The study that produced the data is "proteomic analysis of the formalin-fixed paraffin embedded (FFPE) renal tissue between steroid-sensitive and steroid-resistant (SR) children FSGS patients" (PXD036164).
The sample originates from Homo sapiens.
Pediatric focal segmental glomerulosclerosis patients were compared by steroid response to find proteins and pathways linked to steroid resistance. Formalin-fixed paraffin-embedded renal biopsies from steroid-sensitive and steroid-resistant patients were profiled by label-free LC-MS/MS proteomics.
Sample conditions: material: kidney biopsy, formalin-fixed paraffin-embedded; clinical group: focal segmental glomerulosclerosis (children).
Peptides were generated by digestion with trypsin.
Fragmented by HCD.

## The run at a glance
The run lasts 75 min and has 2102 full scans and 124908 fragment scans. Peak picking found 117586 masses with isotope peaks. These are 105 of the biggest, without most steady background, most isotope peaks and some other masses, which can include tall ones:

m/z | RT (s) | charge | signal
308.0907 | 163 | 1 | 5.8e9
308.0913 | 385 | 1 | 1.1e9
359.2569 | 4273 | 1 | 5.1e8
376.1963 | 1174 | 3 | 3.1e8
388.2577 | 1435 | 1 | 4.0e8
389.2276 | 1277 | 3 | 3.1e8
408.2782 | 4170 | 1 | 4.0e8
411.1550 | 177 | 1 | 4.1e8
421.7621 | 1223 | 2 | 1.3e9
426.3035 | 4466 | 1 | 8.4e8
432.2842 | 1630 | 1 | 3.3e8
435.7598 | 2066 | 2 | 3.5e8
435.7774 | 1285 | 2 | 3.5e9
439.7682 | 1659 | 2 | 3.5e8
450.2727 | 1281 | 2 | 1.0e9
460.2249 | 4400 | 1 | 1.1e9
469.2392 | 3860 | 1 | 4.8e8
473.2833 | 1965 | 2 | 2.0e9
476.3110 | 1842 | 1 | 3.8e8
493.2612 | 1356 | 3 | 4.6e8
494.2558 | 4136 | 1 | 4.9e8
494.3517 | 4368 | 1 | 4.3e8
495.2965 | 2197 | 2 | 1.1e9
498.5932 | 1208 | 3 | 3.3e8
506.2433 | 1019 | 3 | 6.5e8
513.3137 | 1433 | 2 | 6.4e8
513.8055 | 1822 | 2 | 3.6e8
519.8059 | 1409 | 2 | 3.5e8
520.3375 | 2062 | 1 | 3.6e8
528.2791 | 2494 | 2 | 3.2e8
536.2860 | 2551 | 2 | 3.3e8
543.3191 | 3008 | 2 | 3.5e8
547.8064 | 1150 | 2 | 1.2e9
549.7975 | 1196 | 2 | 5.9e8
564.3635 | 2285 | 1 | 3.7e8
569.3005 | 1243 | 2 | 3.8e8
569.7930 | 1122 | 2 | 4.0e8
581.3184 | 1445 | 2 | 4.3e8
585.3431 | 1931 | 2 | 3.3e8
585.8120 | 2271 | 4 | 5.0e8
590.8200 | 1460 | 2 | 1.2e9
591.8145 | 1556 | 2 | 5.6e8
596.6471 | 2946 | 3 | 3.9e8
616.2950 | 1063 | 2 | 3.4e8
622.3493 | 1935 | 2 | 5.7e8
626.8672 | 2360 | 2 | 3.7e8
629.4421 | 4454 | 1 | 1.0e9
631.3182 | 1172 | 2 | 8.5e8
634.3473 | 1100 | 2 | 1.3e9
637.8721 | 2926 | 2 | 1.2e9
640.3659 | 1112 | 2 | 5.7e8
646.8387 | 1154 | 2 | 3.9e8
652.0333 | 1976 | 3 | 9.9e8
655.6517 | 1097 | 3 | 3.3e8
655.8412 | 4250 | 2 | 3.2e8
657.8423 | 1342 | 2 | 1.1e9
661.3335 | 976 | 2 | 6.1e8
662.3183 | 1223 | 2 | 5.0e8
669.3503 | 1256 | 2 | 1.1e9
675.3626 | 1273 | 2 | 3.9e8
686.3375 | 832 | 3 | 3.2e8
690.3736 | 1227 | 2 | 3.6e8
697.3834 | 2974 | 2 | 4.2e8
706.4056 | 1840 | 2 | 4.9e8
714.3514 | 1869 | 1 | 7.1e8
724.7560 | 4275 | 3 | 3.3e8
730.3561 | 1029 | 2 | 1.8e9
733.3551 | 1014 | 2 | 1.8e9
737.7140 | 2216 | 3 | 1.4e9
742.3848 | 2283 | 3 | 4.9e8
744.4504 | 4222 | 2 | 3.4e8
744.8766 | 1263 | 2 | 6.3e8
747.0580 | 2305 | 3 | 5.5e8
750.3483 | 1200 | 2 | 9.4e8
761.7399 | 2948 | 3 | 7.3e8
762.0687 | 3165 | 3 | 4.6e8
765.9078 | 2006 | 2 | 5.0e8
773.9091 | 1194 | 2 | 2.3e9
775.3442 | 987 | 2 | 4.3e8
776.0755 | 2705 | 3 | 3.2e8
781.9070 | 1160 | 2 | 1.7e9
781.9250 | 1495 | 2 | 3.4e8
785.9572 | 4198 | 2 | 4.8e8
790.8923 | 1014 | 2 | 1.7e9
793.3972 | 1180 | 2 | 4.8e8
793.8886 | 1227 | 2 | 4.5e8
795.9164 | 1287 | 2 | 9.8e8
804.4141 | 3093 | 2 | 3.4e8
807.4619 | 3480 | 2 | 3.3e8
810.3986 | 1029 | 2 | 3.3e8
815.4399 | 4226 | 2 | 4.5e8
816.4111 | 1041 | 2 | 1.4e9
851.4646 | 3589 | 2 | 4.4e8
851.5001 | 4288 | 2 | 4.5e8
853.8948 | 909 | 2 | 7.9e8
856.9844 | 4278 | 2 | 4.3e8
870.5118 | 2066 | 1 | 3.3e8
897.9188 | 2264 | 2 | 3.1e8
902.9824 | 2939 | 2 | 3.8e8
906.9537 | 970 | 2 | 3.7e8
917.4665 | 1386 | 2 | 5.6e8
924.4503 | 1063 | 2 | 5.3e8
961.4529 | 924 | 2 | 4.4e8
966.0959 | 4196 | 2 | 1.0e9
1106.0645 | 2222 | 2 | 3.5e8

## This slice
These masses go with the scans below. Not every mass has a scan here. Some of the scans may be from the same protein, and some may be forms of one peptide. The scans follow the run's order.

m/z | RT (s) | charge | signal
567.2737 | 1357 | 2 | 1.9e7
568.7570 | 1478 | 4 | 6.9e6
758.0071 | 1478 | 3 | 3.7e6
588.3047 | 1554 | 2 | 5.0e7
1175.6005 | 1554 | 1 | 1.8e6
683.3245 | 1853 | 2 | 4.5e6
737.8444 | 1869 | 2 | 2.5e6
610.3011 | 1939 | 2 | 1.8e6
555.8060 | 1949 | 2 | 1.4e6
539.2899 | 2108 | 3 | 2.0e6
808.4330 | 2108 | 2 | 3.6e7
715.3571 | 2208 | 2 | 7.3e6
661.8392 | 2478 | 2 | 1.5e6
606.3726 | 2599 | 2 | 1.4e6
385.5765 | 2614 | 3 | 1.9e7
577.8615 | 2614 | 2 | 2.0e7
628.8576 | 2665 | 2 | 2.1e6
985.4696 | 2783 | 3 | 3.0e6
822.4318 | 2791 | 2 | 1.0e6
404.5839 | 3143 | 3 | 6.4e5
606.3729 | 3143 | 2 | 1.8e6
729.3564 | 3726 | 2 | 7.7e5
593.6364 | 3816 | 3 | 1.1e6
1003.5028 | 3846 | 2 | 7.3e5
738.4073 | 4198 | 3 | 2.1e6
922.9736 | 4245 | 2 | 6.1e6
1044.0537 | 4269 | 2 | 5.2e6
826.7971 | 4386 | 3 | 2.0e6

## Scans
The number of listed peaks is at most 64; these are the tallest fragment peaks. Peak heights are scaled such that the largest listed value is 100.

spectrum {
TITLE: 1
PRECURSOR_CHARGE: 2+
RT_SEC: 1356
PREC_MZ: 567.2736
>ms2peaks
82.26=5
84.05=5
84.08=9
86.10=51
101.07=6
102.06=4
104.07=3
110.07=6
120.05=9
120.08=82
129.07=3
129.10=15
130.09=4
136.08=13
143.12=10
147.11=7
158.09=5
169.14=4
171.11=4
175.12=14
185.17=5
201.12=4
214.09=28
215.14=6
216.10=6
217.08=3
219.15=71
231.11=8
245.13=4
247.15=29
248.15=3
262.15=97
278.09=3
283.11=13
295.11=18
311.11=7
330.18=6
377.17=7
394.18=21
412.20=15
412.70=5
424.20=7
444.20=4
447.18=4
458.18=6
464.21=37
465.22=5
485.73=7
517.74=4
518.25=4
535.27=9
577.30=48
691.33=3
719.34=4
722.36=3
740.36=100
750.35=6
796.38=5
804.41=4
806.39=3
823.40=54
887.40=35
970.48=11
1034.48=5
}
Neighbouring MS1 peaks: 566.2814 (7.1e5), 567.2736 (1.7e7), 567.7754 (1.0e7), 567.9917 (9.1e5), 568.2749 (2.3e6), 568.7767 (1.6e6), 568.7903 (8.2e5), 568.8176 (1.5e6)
Sequence: VFM[+15.9949]YLSDSR (confidence 99%)
Matched peaks:
mz,ion
740.36,y6
262.15,y2
120.08,F immonium
219.15,a2
823.40,y7-64
86.10,L/I immonium
577.30,y5
464.21,y4
887.40,y7
247.15,b2
394.18,b3
295.11,int FM[+15.9949]
412.20,y7-64^2+
175.12,y1
136.08,Y immonium
283.11,int M[+15.9949]Y-28
535.27,precursor-64^2+
485.73,y8-64^2+
377.17,y3
424.20,int M[+15.9949]YL
311.11,int M[+15.9949]Y
330.18,b3-64
458.18,int FM[+15.9949]Y
158.09,y1-17
1034.48,y8
518.25,y8^2+ isotope
444.20,y7^2+
517.74,y8^2+
447.18,y4-17
245.13,y2-17
201.12,int LS
722.36,y6-18

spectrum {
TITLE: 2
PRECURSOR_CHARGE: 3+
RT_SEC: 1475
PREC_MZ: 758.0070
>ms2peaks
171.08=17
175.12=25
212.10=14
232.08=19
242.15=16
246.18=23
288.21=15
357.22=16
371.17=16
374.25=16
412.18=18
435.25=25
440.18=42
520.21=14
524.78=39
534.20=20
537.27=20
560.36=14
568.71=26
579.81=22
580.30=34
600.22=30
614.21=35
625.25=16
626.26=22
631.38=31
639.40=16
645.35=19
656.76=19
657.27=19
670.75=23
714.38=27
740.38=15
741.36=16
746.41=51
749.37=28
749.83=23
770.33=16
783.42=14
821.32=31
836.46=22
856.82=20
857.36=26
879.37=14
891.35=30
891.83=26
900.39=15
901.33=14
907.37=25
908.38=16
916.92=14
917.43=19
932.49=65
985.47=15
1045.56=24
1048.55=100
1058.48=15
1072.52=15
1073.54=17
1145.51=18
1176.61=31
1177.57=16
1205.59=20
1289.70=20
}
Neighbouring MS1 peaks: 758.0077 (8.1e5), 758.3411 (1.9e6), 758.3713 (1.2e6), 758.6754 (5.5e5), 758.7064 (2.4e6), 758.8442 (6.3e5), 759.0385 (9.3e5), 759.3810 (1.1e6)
Sequence: AC[+57.0215]AHWSGHC[+57.0215]C[+57.0215]LWDASVQVK (confidence 99%)
Matched peaks:
mz,ion
932.49,y8
746.41,y7
440.18,b4
614.21,b10^2+
821.32,b13^2+
631.38,y6
891.35,b15-18^2+
907.37,b8
1045.56,y9
246.18,y2
670.75,b11^2+
626.26,b5
534.20,b9^2+
856.82,b14^2+
1205.59,y10
917.43,y15^2+ isotope
232.08,b2
412.18,a4
374.25,y3
357.22,y3-17
985.47,y16^2+
916.92,y15^2+
879.37,a8
Another precursor seems to contribute: GGETSEM[+15.9949]YLIQPDSSVKPYR, charge 3, m/z 758.37; its peaks: y1 175.12, y7 836.46, y9 1048.55, y10 1176.61, y11 1289.70

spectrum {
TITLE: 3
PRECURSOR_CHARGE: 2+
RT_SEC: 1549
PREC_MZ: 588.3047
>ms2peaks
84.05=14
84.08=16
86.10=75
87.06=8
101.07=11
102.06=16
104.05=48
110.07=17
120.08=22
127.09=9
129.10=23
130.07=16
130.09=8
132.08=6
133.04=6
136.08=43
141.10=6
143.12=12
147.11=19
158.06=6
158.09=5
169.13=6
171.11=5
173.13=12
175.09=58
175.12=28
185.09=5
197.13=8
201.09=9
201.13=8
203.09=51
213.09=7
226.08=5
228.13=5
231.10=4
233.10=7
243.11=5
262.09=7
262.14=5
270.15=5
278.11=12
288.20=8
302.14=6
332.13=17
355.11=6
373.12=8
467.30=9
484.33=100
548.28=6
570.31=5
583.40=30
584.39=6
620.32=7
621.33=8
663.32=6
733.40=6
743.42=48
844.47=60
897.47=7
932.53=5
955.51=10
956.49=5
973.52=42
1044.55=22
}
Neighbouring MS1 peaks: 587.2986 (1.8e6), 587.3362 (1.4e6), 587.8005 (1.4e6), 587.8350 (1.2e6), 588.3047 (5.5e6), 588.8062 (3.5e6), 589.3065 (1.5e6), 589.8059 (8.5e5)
Sequence: MAETC[+57.0215]VPVLR (confidence 99%)
Matched peaks:
mz,ion
484.33,y4
86.10,L/I immonium
844.47,y7
175.09,a2
203.09,b2
104.05,M immonium
743.42,y6
973.52,y8
583.40,y5
175.12,y1
1044.55,y9
332.13,b3
102.06,E immonium
84.05,E-18 immonium
955.51,y8-18
201.09,int AE
467.30,y4-17
288.20,y2
197.13,int VP
213.09,int ET-18
262.09,int TC[+57.0215]
169.13,int VP-28
133.04,C(cam) immonium
956.49,y8-17
158.09,y1-17
231.10,int ET

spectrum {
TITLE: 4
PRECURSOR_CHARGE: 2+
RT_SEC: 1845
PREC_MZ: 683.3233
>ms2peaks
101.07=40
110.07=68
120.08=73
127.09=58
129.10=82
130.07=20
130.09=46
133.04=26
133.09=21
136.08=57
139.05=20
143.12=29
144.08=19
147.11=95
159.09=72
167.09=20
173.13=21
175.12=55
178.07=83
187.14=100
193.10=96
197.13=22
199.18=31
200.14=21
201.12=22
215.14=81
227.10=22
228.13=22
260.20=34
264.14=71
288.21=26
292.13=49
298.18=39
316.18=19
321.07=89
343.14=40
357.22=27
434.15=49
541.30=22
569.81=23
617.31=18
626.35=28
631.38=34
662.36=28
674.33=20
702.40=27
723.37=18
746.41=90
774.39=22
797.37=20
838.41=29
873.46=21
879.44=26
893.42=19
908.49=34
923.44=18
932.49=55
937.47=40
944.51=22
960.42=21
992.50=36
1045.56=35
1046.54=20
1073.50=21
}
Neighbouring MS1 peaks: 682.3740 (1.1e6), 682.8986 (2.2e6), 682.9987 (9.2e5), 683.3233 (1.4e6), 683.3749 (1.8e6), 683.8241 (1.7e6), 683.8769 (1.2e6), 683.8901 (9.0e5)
Against scan 2, this peptide measures about 906.37 Da lighter. Recurring here: that scan's y6, y7, y8 and y9.
Sequence: C[+57.0215]C[+57.0215]LWDASVQVK (confidence 99%)
Matched peaks:
mz,ion
147.11,y1
746.41,y7
321.07,b2
129.10,y1-18
159.09,W immonium
932.49,y8
434.15,b3
130.09,y1-17
101.07,Q immonium
1045.56,y9
631.38,y6
133.04,a1

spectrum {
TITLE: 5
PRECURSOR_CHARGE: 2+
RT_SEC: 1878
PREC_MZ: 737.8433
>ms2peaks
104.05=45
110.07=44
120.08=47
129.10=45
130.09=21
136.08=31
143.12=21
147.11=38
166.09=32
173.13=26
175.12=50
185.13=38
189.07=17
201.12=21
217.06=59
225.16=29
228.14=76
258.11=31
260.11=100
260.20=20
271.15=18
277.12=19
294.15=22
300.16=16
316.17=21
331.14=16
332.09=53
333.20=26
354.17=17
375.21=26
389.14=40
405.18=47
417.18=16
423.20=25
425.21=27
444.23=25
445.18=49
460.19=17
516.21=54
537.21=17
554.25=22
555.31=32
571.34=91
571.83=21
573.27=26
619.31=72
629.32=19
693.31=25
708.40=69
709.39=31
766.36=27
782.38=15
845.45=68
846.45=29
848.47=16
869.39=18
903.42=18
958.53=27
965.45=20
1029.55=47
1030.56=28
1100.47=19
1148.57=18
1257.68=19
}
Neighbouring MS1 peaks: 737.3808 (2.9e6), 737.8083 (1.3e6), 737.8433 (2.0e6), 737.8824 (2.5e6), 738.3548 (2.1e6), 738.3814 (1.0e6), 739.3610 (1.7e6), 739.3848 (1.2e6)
Sequence: INFAC[+57.0215]SYPLDM[+15.9949]K (confidence 99%)
Matched peaks:
mz,ion
228.14,b2
619.31,y5
120.08,F immonium
129.10,y1-18
104.05,M immonium
147.11,y1
555.31,y5-64
136.08,Y immonium
375.21,b3
693.31,b6
294.15,y2
130.09,y1-17
965.45,y8-64
1100.47,y9
277.12,y2-17
869.39,y7
782.38,y6

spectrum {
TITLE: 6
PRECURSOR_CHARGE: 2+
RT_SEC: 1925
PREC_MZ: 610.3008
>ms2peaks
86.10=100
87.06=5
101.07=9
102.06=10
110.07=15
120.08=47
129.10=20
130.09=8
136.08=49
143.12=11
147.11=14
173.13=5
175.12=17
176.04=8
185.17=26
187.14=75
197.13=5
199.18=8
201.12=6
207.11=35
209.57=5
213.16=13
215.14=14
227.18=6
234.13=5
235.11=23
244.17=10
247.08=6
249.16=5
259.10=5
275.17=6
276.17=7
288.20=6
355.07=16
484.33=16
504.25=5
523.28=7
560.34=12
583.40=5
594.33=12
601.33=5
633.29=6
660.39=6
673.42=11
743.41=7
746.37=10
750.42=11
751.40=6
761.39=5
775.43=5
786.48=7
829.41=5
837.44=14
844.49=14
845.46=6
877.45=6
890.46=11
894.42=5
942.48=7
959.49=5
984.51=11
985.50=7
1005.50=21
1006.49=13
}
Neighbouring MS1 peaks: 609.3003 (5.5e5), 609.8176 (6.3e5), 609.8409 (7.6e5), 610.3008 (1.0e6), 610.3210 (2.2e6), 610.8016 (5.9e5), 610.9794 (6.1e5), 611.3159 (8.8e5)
Compared with scan 3, this peptide measures about 43.99 Da heavier. Shared peaks include scan 3's y1, y2, y4, y5 and y6. Moved by the same mass: scan 3's b2 to 247.08.
Sequence: [+27.9949]-M[+15.9949]AETC[+57.0215]VPVLR (confidence 75%)
Matched peaks:
mz,ion
86.10,L/I immonium
175.12,y1
484.33,y4
102.06,E immonium
176.04,b1
743.41,y6
247.08,b2
288.20,y2
583.40,y5

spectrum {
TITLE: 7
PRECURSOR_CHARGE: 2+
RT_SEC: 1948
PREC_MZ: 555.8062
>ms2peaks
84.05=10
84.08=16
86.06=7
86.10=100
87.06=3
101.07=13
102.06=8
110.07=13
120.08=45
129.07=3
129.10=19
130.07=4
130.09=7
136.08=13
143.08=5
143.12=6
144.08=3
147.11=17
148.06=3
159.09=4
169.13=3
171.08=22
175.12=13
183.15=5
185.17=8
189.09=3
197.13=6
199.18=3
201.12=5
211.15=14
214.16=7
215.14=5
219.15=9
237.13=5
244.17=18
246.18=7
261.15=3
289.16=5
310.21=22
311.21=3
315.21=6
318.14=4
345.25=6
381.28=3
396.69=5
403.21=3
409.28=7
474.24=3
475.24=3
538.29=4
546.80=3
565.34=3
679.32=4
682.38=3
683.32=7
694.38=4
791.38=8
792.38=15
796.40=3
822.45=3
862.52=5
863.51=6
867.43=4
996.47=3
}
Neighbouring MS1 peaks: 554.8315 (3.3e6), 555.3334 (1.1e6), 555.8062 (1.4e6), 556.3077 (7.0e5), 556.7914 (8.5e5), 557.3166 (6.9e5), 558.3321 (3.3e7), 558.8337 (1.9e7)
Sequence: [+27.9949]-FLQEHLAPK (confidence 85%)
Matched peaks:
mz,ion
86.10,L/I immonium
120.08,F immonium
129.10,y1-18
244.17,y2
147.11,y1
84.08,K-17 immonium
110.07,H immonium
101.07,Q immonium
84.05,E-18 immonium
102.06,E immonium
683.32,b5
130.09,y1-17
315.21,y3
289.16,b2
867.43,b7
694.38,y6
796.40,b6
403.21,y7-17^2+
565.34,y5
822.45,y7
474.24,b8-17^2+
546.80,precursor-18^2+

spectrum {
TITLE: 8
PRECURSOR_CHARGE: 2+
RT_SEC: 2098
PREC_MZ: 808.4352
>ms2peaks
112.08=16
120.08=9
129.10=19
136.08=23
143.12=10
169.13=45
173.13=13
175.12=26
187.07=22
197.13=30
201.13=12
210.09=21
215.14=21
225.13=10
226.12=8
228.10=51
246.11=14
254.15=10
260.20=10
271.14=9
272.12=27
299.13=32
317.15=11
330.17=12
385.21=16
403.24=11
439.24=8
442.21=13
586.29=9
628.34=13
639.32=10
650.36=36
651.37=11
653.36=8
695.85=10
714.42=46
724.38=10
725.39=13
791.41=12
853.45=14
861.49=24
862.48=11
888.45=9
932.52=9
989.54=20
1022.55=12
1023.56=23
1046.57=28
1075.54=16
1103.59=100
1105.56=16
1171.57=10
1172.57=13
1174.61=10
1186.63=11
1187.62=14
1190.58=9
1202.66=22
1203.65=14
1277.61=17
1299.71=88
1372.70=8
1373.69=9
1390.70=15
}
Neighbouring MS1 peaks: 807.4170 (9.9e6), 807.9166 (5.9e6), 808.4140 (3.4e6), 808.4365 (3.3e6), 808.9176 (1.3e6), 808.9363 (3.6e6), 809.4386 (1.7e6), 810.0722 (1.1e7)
Sequence: GSTAPVGGGAFPTIVER (confidence 99%)
Matched peaks:
mz,ion
1103.59,y11
1299.71,y13
228.10,b3-18
714.42,y6
169.13,int PV-28
650.36,y13^2+
299.13,b4-18
197.13,int PV
1046.57,y10
175.12,y1
861.49,y7
1202.66,y12
215.14,int TI
989.54,y9
246.11,b3
403.24,y3
317.15,b4
254.15,int PVG
120.08,F immonium
932.52,y8

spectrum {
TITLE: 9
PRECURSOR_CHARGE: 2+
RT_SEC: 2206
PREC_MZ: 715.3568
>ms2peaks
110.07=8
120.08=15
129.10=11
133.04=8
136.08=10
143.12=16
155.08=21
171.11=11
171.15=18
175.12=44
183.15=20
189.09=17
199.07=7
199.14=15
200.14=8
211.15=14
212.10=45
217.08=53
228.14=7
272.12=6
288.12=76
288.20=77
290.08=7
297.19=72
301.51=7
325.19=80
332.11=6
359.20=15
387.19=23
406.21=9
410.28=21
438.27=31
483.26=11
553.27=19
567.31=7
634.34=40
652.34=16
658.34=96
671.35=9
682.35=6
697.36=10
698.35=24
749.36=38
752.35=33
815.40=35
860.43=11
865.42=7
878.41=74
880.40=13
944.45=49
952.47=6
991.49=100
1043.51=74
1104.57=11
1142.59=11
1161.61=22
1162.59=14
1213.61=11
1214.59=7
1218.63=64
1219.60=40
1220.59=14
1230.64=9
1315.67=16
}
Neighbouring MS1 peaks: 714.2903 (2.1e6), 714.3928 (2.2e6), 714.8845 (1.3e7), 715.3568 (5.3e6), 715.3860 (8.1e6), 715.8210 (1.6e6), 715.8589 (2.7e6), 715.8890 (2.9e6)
Sequence: SEAVVEYVFSGSR (confidence 99%)
Matched peaks:
mz,ion
288.12,b3
1043.51,y9
217.08,b2
944.45,y8
175.12,y1
634.34,y6-18
815.40,y7
387.19,b4
553.27,y5
189.09,a2
652.34,y6
120.08,F immonium
359.20,a4
1142.59,y10
1213.61,y11
136.08,Y immonium
406.21,y4
199.07,b2-18
Another precursor seems to contribute: IPGGIIEDSC[+57.0215]VLR, charge 2, m/z 714.88; its peaks: b2 211.15, y2 288.20, b4 325.19, b5 438.27, y6 749.36, y7 878.41, y8 991.49, y9 1104.57, y11 1218.63, y12 1315.67

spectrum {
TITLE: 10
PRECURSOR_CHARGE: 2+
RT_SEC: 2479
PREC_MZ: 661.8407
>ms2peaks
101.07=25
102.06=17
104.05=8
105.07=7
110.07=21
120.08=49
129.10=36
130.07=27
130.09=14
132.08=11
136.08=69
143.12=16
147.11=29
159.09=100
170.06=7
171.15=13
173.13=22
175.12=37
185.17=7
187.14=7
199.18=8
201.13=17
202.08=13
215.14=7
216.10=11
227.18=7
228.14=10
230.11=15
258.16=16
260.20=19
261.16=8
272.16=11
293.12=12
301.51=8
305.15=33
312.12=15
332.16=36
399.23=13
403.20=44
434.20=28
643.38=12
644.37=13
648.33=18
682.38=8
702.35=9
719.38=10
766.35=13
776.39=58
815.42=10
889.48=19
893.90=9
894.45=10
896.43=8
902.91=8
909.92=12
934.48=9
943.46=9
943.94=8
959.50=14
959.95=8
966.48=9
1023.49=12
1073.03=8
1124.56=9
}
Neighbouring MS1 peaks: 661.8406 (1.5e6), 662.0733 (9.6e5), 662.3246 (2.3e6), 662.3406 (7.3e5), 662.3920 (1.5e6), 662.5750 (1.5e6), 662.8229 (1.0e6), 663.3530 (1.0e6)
Sequence: [+27.9949]-LYEIGAGTSEVR (confidence 40%)
Matched peaks:
mz,ion
136.08,Y immonium
776.39,y8
175.12,y1
305.15,b2
434.20,b3
889.48,y9
648.33,y6
102.06,E immonium
230.11,int AGT
702.35,y7-17

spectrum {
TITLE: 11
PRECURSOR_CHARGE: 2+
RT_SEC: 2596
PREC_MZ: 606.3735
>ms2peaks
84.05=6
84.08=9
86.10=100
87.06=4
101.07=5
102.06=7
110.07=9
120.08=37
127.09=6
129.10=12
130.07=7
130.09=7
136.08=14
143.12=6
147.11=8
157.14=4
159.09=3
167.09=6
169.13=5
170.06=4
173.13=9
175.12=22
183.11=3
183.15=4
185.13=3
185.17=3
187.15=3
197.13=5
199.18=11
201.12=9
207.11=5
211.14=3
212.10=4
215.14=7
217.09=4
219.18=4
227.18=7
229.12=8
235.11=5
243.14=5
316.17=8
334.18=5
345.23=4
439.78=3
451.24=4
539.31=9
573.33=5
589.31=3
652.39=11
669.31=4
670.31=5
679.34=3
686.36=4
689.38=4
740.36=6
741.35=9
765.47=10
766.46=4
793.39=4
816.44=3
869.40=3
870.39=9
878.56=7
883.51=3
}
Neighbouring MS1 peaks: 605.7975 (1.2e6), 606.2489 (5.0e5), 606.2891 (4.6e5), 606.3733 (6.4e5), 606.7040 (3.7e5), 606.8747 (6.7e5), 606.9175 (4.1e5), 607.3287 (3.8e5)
Sequence: FSVLLLH[+57.0215]GIR (confidence 75%)
Matched peaks:
mz,ion
86.10,L/I immonium
120.08,F immonium
175.12,y1
199.18,int LL-28
652.39,y5
765.47,y6
110.07,H immonium
539.31,y4
316.17,b3-18
227.18,int LL
878.56,y7
235.11,b2
207.11,a2
334.18,b3
345.23,y3
217.09,b2-18
439.78,y7^2+

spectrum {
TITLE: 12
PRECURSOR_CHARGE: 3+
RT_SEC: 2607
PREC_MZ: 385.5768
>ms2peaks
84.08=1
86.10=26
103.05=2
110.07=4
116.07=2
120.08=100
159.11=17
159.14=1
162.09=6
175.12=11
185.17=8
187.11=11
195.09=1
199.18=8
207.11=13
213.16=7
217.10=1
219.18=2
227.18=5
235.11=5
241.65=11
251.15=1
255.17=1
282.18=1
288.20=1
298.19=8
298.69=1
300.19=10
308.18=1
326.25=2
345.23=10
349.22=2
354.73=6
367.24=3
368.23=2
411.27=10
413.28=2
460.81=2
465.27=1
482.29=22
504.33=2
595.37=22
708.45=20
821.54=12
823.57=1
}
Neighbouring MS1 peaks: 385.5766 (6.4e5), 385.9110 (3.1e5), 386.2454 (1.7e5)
Sequence: FSVLLLHGIR (confidence 99%)
Matched peaks:
mz,ion
120.08,F immonium
86.10,L/I immonium
595.37,y5
482.29,y4
708.45,y6
159.11,int SV-28
207.11,a2
821.54,y7
187.11,int SV
175.12,y1
241.65,y4^2+
300.19,int SVL
345.23,y3
411.27,y7^2+
185.17,int VL-28
199.18,int LL-28
298.19,y5^2+
213.16,int VL
354.73,y6^2+
227.18,int LL
235.11,b2
110.07,H immonium
413.28,int SVLL
251.15,int LH
288.20,y2
217.10,b2-18
282.18,int SVL-18
195.09,int HG

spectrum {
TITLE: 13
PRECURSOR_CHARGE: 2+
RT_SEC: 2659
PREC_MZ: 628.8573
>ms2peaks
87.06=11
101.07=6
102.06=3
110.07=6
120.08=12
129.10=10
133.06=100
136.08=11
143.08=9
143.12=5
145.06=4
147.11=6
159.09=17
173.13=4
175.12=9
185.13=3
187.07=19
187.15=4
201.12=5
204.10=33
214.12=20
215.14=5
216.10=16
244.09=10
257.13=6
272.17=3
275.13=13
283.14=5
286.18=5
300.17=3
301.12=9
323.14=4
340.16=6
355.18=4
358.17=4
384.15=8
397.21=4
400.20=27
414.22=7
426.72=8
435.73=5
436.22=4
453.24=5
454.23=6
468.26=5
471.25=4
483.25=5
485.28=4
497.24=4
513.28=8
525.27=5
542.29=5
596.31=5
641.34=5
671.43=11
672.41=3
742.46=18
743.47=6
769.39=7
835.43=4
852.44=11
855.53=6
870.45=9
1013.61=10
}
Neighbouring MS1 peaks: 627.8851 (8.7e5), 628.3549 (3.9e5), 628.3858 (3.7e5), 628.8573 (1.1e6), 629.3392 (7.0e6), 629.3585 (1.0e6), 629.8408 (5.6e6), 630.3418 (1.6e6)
Sequence: AVAPGGATRLTDK (confidence 60%)
Matched peaks:
mz,ion
129.10,y1-18
147.11,y1
453.24,b6
143.12,a2

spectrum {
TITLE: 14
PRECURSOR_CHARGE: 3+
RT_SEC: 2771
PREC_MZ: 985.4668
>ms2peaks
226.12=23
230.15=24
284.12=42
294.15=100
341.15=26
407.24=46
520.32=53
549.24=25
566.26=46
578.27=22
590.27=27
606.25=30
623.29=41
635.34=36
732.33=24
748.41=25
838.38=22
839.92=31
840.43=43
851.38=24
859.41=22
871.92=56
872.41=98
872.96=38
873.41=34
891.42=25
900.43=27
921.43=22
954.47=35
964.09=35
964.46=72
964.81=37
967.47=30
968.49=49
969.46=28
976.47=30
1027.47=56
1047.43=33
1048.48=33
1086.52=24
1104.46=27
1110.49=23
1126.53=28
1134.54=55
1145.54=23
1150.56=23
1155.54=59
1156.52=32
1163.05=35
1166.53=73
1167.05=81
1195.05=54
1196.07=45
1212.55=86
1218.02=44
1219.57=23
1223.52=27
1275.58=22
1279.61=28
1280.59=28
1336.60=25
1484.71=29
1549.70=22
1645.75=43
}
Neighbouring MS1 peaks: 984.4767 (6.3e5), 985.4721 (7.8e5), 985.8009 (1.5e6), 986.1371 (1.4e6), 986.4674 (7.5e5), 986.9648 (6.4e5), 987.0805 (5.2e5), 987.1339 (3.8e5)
Sequence: unidentified

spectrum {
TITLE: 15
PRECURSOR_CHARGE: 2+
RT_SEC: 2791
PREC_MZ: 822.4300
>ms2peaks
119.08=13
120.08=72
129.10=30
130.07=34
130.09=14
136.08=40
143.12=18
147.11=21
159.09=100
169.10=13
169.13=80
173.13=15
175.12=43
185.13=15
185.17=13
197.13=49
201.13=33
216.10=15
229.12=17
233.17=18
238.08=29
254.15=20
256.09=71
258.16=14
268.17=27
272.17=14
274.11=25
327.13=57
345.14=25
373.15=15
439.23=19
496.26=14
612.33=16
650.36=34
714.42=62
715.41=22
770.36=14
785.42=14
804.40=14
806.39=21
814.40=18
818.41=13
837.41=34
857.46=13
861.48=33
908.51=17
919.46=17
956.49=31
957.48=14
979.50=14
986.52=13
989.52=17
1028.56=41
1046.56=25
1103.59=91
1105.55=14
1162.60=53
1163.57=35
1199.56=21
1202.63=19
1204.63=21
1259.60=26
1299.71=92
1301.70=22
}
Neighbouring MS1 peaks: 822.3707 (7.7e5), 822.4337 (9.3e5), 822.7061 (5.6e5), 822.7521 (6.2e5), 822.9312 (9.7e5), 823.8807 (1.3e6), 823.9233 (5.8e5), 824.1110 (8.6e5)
Relative to scan 8, this peptide measures about 27.99 Da heavier. Recurring here: scan 8's y1, y6, y7, y9, y10, y11, y13 and y13^2+. Moved by the same mass: scan 8's b3 to 274.11, b4 to 345.14.
Sequence: [+27.9949]-GSTAPVGGGAFPTIVER (confidence 85%)
Matched peaks:
mz,ion
1299.71,y13
1103.59,y11
120.08,F immonium
256.09,b3-18
714.42,y6
327.13,b4-18
175.12,y1
1028.56,y10-18
650.36,y13^2+
861.48,y7
268.17,int APV
345.14,b4
1046.56,y10
274.11,b3
254.15,int PVG
1202.63,y12
439.23,int PVGGGA
989.52,y9

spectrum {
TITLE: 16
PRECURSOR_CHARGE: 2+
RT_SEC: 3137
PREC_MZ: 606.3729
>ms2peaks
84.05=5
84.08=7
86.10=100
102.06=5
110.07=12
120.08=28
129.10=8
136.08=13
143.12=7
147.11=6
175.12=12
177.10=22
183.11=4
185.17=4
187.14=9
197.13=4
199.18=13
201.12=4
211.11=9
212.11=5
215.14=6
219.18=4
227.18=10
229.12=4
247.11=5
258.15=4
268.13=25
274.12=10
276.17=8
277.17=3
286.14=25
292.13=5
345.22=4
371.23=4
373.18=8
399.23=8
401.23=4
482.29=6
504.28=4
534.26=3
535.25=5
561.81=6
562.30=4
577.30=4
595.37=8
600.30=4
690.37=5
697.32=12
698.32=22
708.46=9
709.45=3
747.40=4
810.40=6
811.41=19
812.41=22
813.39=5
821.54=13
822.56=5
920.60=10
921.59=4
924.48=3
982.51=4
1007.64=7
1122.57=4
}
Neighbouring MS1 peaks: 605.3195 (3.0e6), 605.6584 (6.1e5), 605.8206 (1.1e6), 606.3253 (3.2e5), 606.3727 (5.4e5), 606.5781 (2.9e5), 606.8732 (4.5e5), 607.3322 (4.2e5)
Compared with scan 12, this peptide measures about 57.02 Da heavier. The peaks in common include that scan's y1, y3, y4, y5, y6 and y7. Moved by the same mass: scan 12's b2 to 292.13.
Sequence: [+57.0215]-FSVLLLHGIR (confidence 85%)
Matched peaks:
mz,ion
86.10,L/I immonium
120.08,F immonium
177.10,a1
199.18,int LL-28
821.54,y7
175.12,y1
110.07,H immonium
274.12,b2-18
227.18,int LL
920.60,y8
708.46,y6
595.37,y5
373.18,b3-18
1007.64,y9
482.29,y4
292.13,b2
504.28,b4
345.22,y3

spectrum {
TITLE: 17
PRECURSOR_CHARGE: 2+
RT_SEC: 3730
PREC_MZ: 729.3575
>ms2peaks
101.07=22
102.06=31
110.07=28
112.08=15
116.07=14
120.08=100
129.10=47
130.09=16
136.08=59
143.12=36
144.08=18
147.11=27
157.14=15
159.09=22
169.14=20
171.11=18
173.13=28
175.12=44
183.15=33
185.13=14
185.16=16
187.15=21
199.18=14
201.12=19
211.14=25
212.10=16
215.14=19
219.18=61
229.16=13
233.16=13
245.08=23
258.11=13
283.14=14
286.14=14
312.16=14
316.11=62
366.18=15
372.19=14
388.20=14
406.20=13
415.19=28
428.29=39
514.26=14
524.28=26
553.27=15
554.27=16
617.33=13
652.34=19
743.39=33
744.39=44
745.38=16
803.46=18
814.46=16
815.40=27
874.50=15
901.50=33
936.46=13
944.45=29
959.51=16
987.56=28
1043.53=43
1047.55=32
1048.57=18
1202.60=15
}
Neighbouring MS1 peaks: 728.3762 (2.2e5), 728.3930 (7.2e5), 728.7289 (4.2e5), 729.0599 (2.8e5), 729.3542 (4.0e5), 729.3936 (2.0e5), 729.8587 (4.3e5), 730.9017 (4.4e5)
Against scan 9, this peptide measures about 28.00 Da heavier. The peaks in common include scan 9's y1, y4, y5, y6, y7, y8 and y9. Shifted by that mass: scan 9's b2 to 245.08, b4 to 415.19.
Sequence: [+27.9949]-SEAVVEYVFSGSR (confidence 85%)
Matched peaks:
mz,ion
120.08,F immonium
316.11,b3
136.08,Y immonium
175.12,y1
1043.53,y9
102.06,E immonium
944.45,y8
415.19,b4
815.40,y7
245.08,b2
652.34,y6
553.27,y5
388.20,y4-18
406.20,y4

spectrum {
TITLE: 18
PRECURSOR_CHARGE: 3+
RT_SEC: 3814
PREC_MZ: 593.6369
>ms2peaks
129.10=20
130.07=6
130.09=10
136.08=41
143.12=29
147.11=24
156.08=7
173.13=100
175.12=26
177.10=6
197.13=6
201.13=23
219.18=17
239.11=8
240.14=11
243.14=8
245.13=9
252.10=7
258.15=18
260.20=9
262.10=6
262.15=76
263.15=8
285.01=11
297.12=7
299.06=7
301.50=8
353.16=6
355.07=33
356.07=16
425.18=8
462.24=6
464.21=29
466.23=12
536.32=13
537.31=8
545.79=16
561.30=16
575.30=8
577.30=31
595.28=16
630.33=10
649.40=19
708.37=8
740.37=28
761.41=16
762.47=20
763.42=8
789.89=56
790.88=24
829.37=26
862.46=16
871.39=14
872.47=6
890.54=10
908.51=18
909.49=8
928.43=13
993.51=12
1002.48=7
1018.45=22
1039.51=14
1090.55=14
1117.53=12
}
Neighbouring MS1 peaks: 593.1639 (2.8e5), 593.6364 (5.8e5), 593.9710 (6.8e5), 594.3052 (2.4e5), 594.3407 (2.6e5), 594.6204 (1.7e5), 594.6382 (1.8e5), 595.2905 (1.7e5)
Against scan 1, the neutral mass is about 645.36 Da heavier. Shared peaks include that scan's y1, y2, y4, y5 and y6.
Sequence: SLGFDK[+14.0157]VFMYLSDSR (confidence 85%)
Matched peaks:
mz,ion
173.13,a2
262.15,y2
789.89,y13^2+
136.08,Y immonium
577.30,y5
464.21,y4
740.37,y6
175.12,y1
1018.45,y8
258.15,b3
761.41,b7
871.39,y7
1039.51,b9
1117.53,y9
240.14,b3-18
630.33,y10^2+
245.13,y2-17
462.24,int GFDK[+14.0157]

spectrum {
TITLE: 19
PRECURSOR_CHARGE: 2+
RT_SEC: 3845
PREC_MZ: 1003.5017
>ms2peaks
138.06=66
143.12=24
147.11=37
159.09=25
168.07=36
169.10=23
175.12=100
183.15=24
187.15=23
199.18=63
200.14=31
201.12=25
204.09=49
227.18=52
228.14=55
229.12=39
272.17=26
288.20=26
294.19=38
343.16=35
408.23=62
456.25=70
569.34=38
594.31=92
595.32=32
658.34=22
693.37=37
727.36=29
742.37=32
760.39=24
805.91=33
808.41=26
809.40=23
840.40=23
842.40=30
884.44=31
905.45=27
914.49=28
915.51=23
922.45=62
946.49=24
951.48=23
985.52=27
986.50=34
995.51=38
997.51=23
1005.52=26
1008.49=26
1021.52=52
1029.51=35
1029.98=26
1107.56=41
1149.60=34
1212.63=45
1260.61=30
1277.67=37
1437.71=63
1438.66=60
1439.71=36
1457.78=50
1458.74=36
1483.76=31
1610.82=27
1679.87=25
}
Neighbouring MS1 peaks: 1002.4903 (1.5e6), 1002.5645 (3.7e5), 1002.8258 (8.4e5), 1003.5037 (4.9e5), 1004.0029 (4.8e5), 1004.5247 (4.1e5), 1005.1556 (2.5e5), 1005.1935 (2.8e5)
Sequence: LDLNLC[+57.0215]QQVNDVWNFK (confidence 99%)
Matched peaks:
mz,ion
594.31,y4
456.25,b4
408.23,y3
922.45,y7
1021.52,y8
229.12,b2
569.34,b5
294.19,y2
147.11,y1
693.37,y5
343.16,int DLN
1149.60,y9
1260.61,y10-17
808.41,y6
159.09,W immonium
201.12,a2
840.40,b7-17

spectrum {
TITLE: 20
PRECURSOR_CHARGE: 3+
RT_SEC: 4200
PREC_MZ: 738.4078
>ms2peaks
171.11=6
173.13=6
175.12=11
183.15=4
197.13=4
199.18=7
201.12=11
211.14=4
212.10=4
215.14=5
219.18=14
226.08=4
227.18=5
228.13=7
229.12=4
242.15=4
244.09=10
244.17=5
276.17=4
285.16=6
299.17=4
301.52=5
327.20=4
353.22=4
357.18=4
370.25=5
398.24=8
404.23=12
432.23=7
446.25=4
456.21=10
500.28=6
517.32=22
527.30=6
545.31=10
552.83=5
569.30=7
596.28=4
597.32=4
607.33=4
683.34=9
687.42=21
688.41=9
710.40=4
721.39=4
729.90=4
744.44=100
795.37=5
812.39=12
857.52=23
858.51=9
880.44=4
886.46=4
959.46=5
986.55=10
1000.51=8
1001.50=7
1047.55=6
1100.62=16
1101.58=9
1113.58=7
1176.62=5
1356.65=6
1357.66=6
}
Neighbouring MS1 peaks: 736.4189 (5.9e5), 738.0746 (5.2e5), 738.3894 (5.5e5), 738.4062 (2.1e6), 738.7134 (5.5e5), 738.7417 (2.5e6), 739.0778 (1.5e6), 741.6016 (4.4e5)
Sequence: VGIGAFPTEQINEIGGLLQTR (confidence 99%)
Matched peaks:
mz,ion
744.44,y7
857.52,y8
517.32,y4
687.42,y6
1100.62,y10
404.23,y3
175.12,y1
986.55,y9
456.21,int PTEQ
244.09,int NE
545.31,b6
683.34,int PTEQIN
1000.51,b10
398.24,b5
228.13,int IN
1113.58,b11
569.30,int PTEQI
199.18,int LL-28
500.28,y4-17
1357.66,b13 isotope
171.11,int GI
1356.65,b13
527.30,b6-18
370.25,a5
227.18,int LL
299.17,int GIGA
242.15,int QI
327.20,b4
276.17,y2
357.18,int INE

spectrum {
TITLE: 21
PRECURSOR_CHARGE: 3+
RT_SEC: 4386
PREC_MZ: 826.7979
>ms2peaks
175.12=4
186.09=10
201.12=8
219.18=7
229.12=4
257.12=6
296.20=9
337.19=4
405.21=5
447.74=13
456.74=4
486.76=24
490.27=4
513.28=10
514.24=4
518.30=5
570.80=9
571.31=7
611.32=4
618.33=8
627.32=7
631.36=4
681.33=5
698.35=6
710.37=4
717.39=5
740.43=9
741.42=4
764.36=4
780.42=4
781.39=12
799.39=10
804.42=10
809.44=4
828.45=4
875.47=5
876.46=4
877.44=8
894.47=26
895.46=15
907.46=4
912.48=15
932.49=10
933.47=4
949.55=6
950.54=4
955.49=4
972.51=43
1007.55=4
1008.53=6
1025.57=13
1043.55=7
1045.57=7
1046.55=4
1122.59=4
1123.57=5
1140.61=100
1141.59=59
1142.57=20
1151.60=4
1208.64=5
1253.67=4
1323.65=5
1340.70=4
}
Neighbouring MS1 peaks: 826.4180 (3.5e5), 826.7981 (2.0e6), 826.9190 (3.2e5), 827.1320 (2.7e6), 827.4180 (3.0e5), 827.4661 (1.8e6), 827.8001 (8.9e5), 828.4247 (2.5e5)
Sequence: NAAQELATLLLSLPAPASVQQQSK (confidence 99%)
Matched peaks:
mz,ion
1140.61,y11
972.51,y9
894.47,b9-18
486.76,y9^2+
912.48,b9
895.46,b9-17
1025.57,b10
781.39,b8-18
799.39,b8
804.42,y7
186.09,b2
570.80,y11^2+
201.12,int LS
618.33,y5
1043.55,y10
627.32,b6
698.35,b7
257.12,b3
1008.53,b10-17
1208.64,b12-17
875.47,y8
717.39,y6
681.33,b7-17
1123.57,y11-17
1253.67,y12
1122.59,y11-18
1340.70,y13
1007.55,b10-18
337.19,int PAPA
955.49,y9-17
741.42,y21^3+

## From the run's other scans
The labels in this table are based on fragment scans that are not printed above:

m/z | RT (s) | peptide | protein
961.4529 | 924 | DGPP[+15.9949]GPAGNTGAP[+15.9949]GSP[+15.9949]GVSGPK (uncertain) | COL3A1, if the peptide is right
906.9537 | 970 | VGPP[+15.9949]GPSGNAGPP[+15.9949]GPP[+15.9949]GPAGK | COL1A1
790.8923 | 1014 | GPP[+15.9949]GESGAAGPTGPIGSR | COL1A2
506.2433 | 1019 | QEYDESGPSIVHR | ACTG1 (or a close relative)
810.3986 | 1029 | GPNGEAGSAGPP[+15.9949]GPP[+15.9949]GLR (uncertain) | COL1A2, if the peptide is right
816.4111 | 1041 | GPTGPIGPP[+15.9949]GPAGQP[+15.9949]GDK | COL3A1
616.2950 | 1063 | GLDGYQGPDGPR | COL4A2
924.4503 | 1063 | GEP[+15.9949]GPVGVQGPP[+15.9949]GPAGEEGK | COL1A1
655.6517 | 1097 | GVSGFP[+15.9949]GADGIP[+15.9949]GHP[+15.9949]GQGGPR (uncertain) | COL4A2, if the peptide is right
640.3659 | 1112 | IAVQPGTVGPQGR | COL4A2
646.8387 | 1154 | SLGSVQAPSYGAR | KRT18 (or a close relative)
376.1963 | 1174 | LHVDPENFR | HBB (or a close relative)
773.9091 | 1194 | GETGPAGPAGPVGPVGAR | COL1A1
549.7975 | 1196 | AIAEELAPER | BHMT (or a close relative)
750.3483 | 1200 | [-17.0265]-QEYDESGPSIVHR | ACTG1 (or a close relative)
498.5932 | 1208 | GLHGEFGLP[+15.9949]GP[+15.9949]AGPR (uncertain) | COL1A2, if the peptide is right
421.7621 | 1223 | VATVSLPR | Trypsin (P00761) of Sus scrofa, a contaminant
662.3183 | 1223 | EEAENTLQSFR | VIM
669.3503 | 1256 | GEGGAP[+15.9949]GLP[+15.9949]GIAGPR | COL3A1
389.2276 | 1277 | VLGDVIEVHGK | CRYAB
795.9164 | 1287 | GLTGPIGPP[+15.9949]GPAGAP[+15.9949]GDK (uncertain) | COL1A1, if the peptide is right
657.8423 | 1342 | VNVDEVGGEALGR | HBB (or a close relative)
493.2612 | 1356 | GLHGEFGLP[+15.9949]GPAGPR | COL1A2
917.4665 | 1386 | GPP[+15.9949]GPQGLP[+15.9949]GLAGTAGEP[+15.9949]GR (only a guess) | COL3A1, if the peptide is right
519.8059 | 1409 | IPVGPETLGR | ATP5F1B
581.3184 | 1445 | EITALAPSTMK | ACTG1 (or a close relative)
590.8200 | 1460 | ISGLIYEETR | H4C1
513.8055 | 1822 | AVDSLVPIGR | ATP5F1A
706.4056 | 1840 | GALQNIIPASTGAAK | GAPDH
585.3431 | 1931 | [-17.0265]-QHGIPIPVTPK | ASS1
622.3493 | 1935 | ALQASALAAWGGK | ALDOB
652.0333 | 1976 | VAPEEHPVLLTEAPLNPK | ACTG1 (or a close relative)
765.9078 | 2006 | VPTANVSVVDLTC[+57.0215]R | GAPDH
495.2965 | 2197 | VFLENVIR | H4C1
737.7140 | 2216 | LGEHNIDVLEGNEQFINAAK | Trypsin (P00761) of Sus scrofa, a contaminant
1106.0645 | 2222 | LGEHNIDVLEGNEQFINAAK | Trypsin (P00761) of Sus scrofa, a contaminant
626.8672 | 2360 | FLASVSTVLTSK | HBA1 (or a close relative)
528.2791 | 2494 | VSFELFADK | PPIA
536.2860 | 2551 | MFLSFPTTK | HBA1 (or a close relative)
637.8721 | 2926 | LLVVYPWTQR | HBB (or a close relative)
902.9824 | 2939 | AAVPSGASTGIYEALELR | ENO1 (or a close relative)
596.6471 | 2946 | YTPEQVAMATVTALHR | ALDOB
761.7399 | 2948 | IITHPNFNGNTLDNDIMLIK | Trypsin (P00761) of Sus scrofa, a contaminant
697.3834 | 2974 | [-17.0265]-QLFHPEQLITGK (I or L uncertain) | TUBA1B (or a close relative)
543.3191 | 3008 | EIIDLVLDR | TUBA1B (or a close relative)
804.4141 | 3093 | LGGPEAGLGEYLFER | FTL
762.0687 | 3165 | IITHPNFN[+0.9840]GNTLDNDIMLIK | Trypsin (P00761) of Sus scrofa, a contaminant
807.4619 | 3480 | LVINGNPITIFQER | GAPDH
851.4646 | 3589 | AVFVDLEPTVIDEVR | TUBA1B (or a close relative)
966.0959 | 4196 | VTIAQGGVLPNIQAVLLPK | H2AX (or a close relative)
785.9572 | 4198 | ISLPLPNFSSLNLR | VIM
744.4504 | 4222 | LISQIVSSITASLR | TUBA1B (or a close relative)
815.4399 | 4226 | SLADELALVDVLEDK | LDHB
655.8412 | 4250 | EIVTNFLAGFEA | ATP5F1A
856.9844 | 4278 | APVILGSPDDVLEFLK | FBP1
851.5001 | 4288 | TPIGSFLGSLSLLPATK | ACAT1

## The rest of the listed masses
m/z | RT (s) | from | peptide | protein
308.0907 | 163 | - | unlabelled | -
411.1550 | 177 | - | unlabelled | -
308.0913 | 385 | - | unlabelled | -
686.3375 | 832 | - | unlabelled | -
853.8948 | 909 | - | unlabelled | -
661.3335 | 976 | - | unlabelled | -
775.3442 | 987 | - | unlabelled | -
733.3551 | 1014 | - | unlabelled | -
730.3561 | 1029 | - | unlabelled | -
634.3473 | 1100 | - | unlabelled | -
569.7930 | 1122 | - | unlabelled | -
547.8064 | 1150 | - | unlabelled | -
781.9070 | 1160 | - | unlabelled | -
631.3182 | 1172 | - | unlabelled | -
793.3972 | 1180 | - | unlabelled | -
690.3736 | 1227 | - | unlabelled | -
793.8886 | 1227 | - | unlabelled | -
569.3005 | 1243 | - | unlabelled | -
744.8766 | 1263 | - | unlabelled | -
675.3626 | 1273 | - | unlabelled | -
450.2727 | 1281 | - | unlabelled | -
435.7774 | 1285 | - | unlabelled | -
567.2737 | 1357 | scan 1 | VFM[+15.9949]YLSDSR | UMOD
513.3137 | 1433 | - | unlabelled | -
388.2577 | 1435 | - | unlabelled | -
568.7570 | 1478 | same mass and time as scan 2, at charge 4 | AC[+57.0215]AHWSGHC[+57.0215]C[+57.0215]LWDASVQVK | UMOD
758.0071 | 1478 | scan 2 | AC[+57.0215]AHWSGHC[+57.0215]C[+57.0215]LWDASVQVK | UMOD
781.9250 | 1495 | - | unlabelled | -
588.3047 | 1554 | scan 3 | MAETC[+57.0215]VPVLR | UMOD
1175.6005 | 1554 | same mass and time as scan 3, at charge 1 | MAETC[+57.0215]VPVLR | UMOD
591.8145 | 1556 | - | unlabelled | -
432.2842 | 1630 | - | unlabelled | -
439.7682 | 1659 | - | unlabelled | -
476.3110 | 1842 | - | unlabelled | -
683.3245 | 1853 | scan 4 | C[+57.0215]C[+57.0215]LWDASVQVK | UMOD
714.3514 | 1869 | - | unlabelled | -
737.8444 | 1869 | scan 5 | INFAC[+57.0215]SYPLDM[+15.9949]K | UMOD
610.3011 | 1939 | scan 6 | [+27.9949]-M[+15.9949]AETC[+57.0215]VPVLR (uncertain) | UMOD, if the peptide is right
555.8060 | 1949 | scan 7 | [+27.9949]-FLQEHLAPK | IVD
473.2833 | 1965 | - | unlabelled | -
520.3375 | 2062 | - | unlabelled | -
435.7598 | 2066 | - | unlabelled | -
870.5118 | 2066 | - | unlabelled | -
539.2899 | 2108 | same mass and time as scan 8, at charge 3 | GSTAPVGGGAFPTIVER | PDIA6
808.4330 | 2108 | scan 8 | GSTAPVGGGAFPTIVER | PDIA6
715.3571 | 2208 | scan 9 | SEAVVEYVFSGSR | SND1
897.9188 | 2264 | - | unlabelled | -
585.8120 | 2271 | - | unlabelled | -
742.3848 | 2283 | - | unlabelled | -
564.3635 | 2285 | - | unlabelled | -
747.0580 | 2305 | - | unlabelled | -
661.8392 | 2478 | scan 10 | [+27.9949]-LYEIGAGTSEVR (only a guess) | IVD, if the peptide is right
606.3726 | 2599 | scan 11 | FSVLLLH[+57.0215]GIR (uncertain) | ABHD14B, if the peptide is right
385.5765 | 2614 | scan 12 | FSVLLLHGIR | ABHD14B
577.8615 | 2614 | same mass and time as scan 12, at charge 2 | FSVLLLHGIR | ABHD14B
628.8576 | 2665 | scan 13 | AVAPGGATRLTDK (uncertain) | UBR4, if the peptide is right
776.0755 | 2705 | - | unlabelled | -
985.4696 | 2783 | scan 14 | unlabelled | -
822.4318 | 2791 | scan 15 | [+27.9949]-GSTAPVGGGAFPTIVER | PDIA6
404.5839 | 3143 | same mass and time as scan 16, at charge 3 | [+57.0215]-FSVLLLHGIR | ABHD14B
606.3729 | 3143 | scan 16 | [+57.0215]-FSVLLLHGIR | ABHD14B
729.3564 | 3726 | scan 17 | [+27.9949]-SEAVVEYVFSGSR | SND1
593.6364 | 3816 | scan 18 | SLGFDK[+14.0157]VFMYLSDSR | UMOD
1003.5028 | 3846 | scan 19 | LDLNLC[+57.0215]QQVNDVWNFK | UPB1
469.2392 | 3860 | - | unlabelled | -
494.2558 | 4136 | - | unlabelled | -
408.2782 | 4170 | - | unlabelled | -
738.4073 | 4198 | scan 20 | VGIGAFPTEQINEIGGLLQTR | ADSS1
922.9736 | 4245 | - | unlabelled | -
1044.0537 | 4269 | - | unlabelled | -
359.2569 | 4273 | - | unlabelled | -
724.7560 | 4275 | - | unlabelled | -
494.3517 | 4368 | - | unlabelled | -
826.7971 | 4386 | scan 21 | NAAQELATLLLSLPAPASVQQQSK | UBR4
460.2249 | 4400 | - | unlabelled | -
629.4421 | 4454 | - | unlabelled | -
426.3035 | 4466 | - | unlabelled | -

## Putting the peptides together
- Scans 1, 2, 3, 4, 5 and 18: 6 peptides of Uromodulin (UMOD, P07911). These scans cover residues 213-222, 247-265, 351-365 and 421-432 of its 640 residues. Scan 6 may belong here too.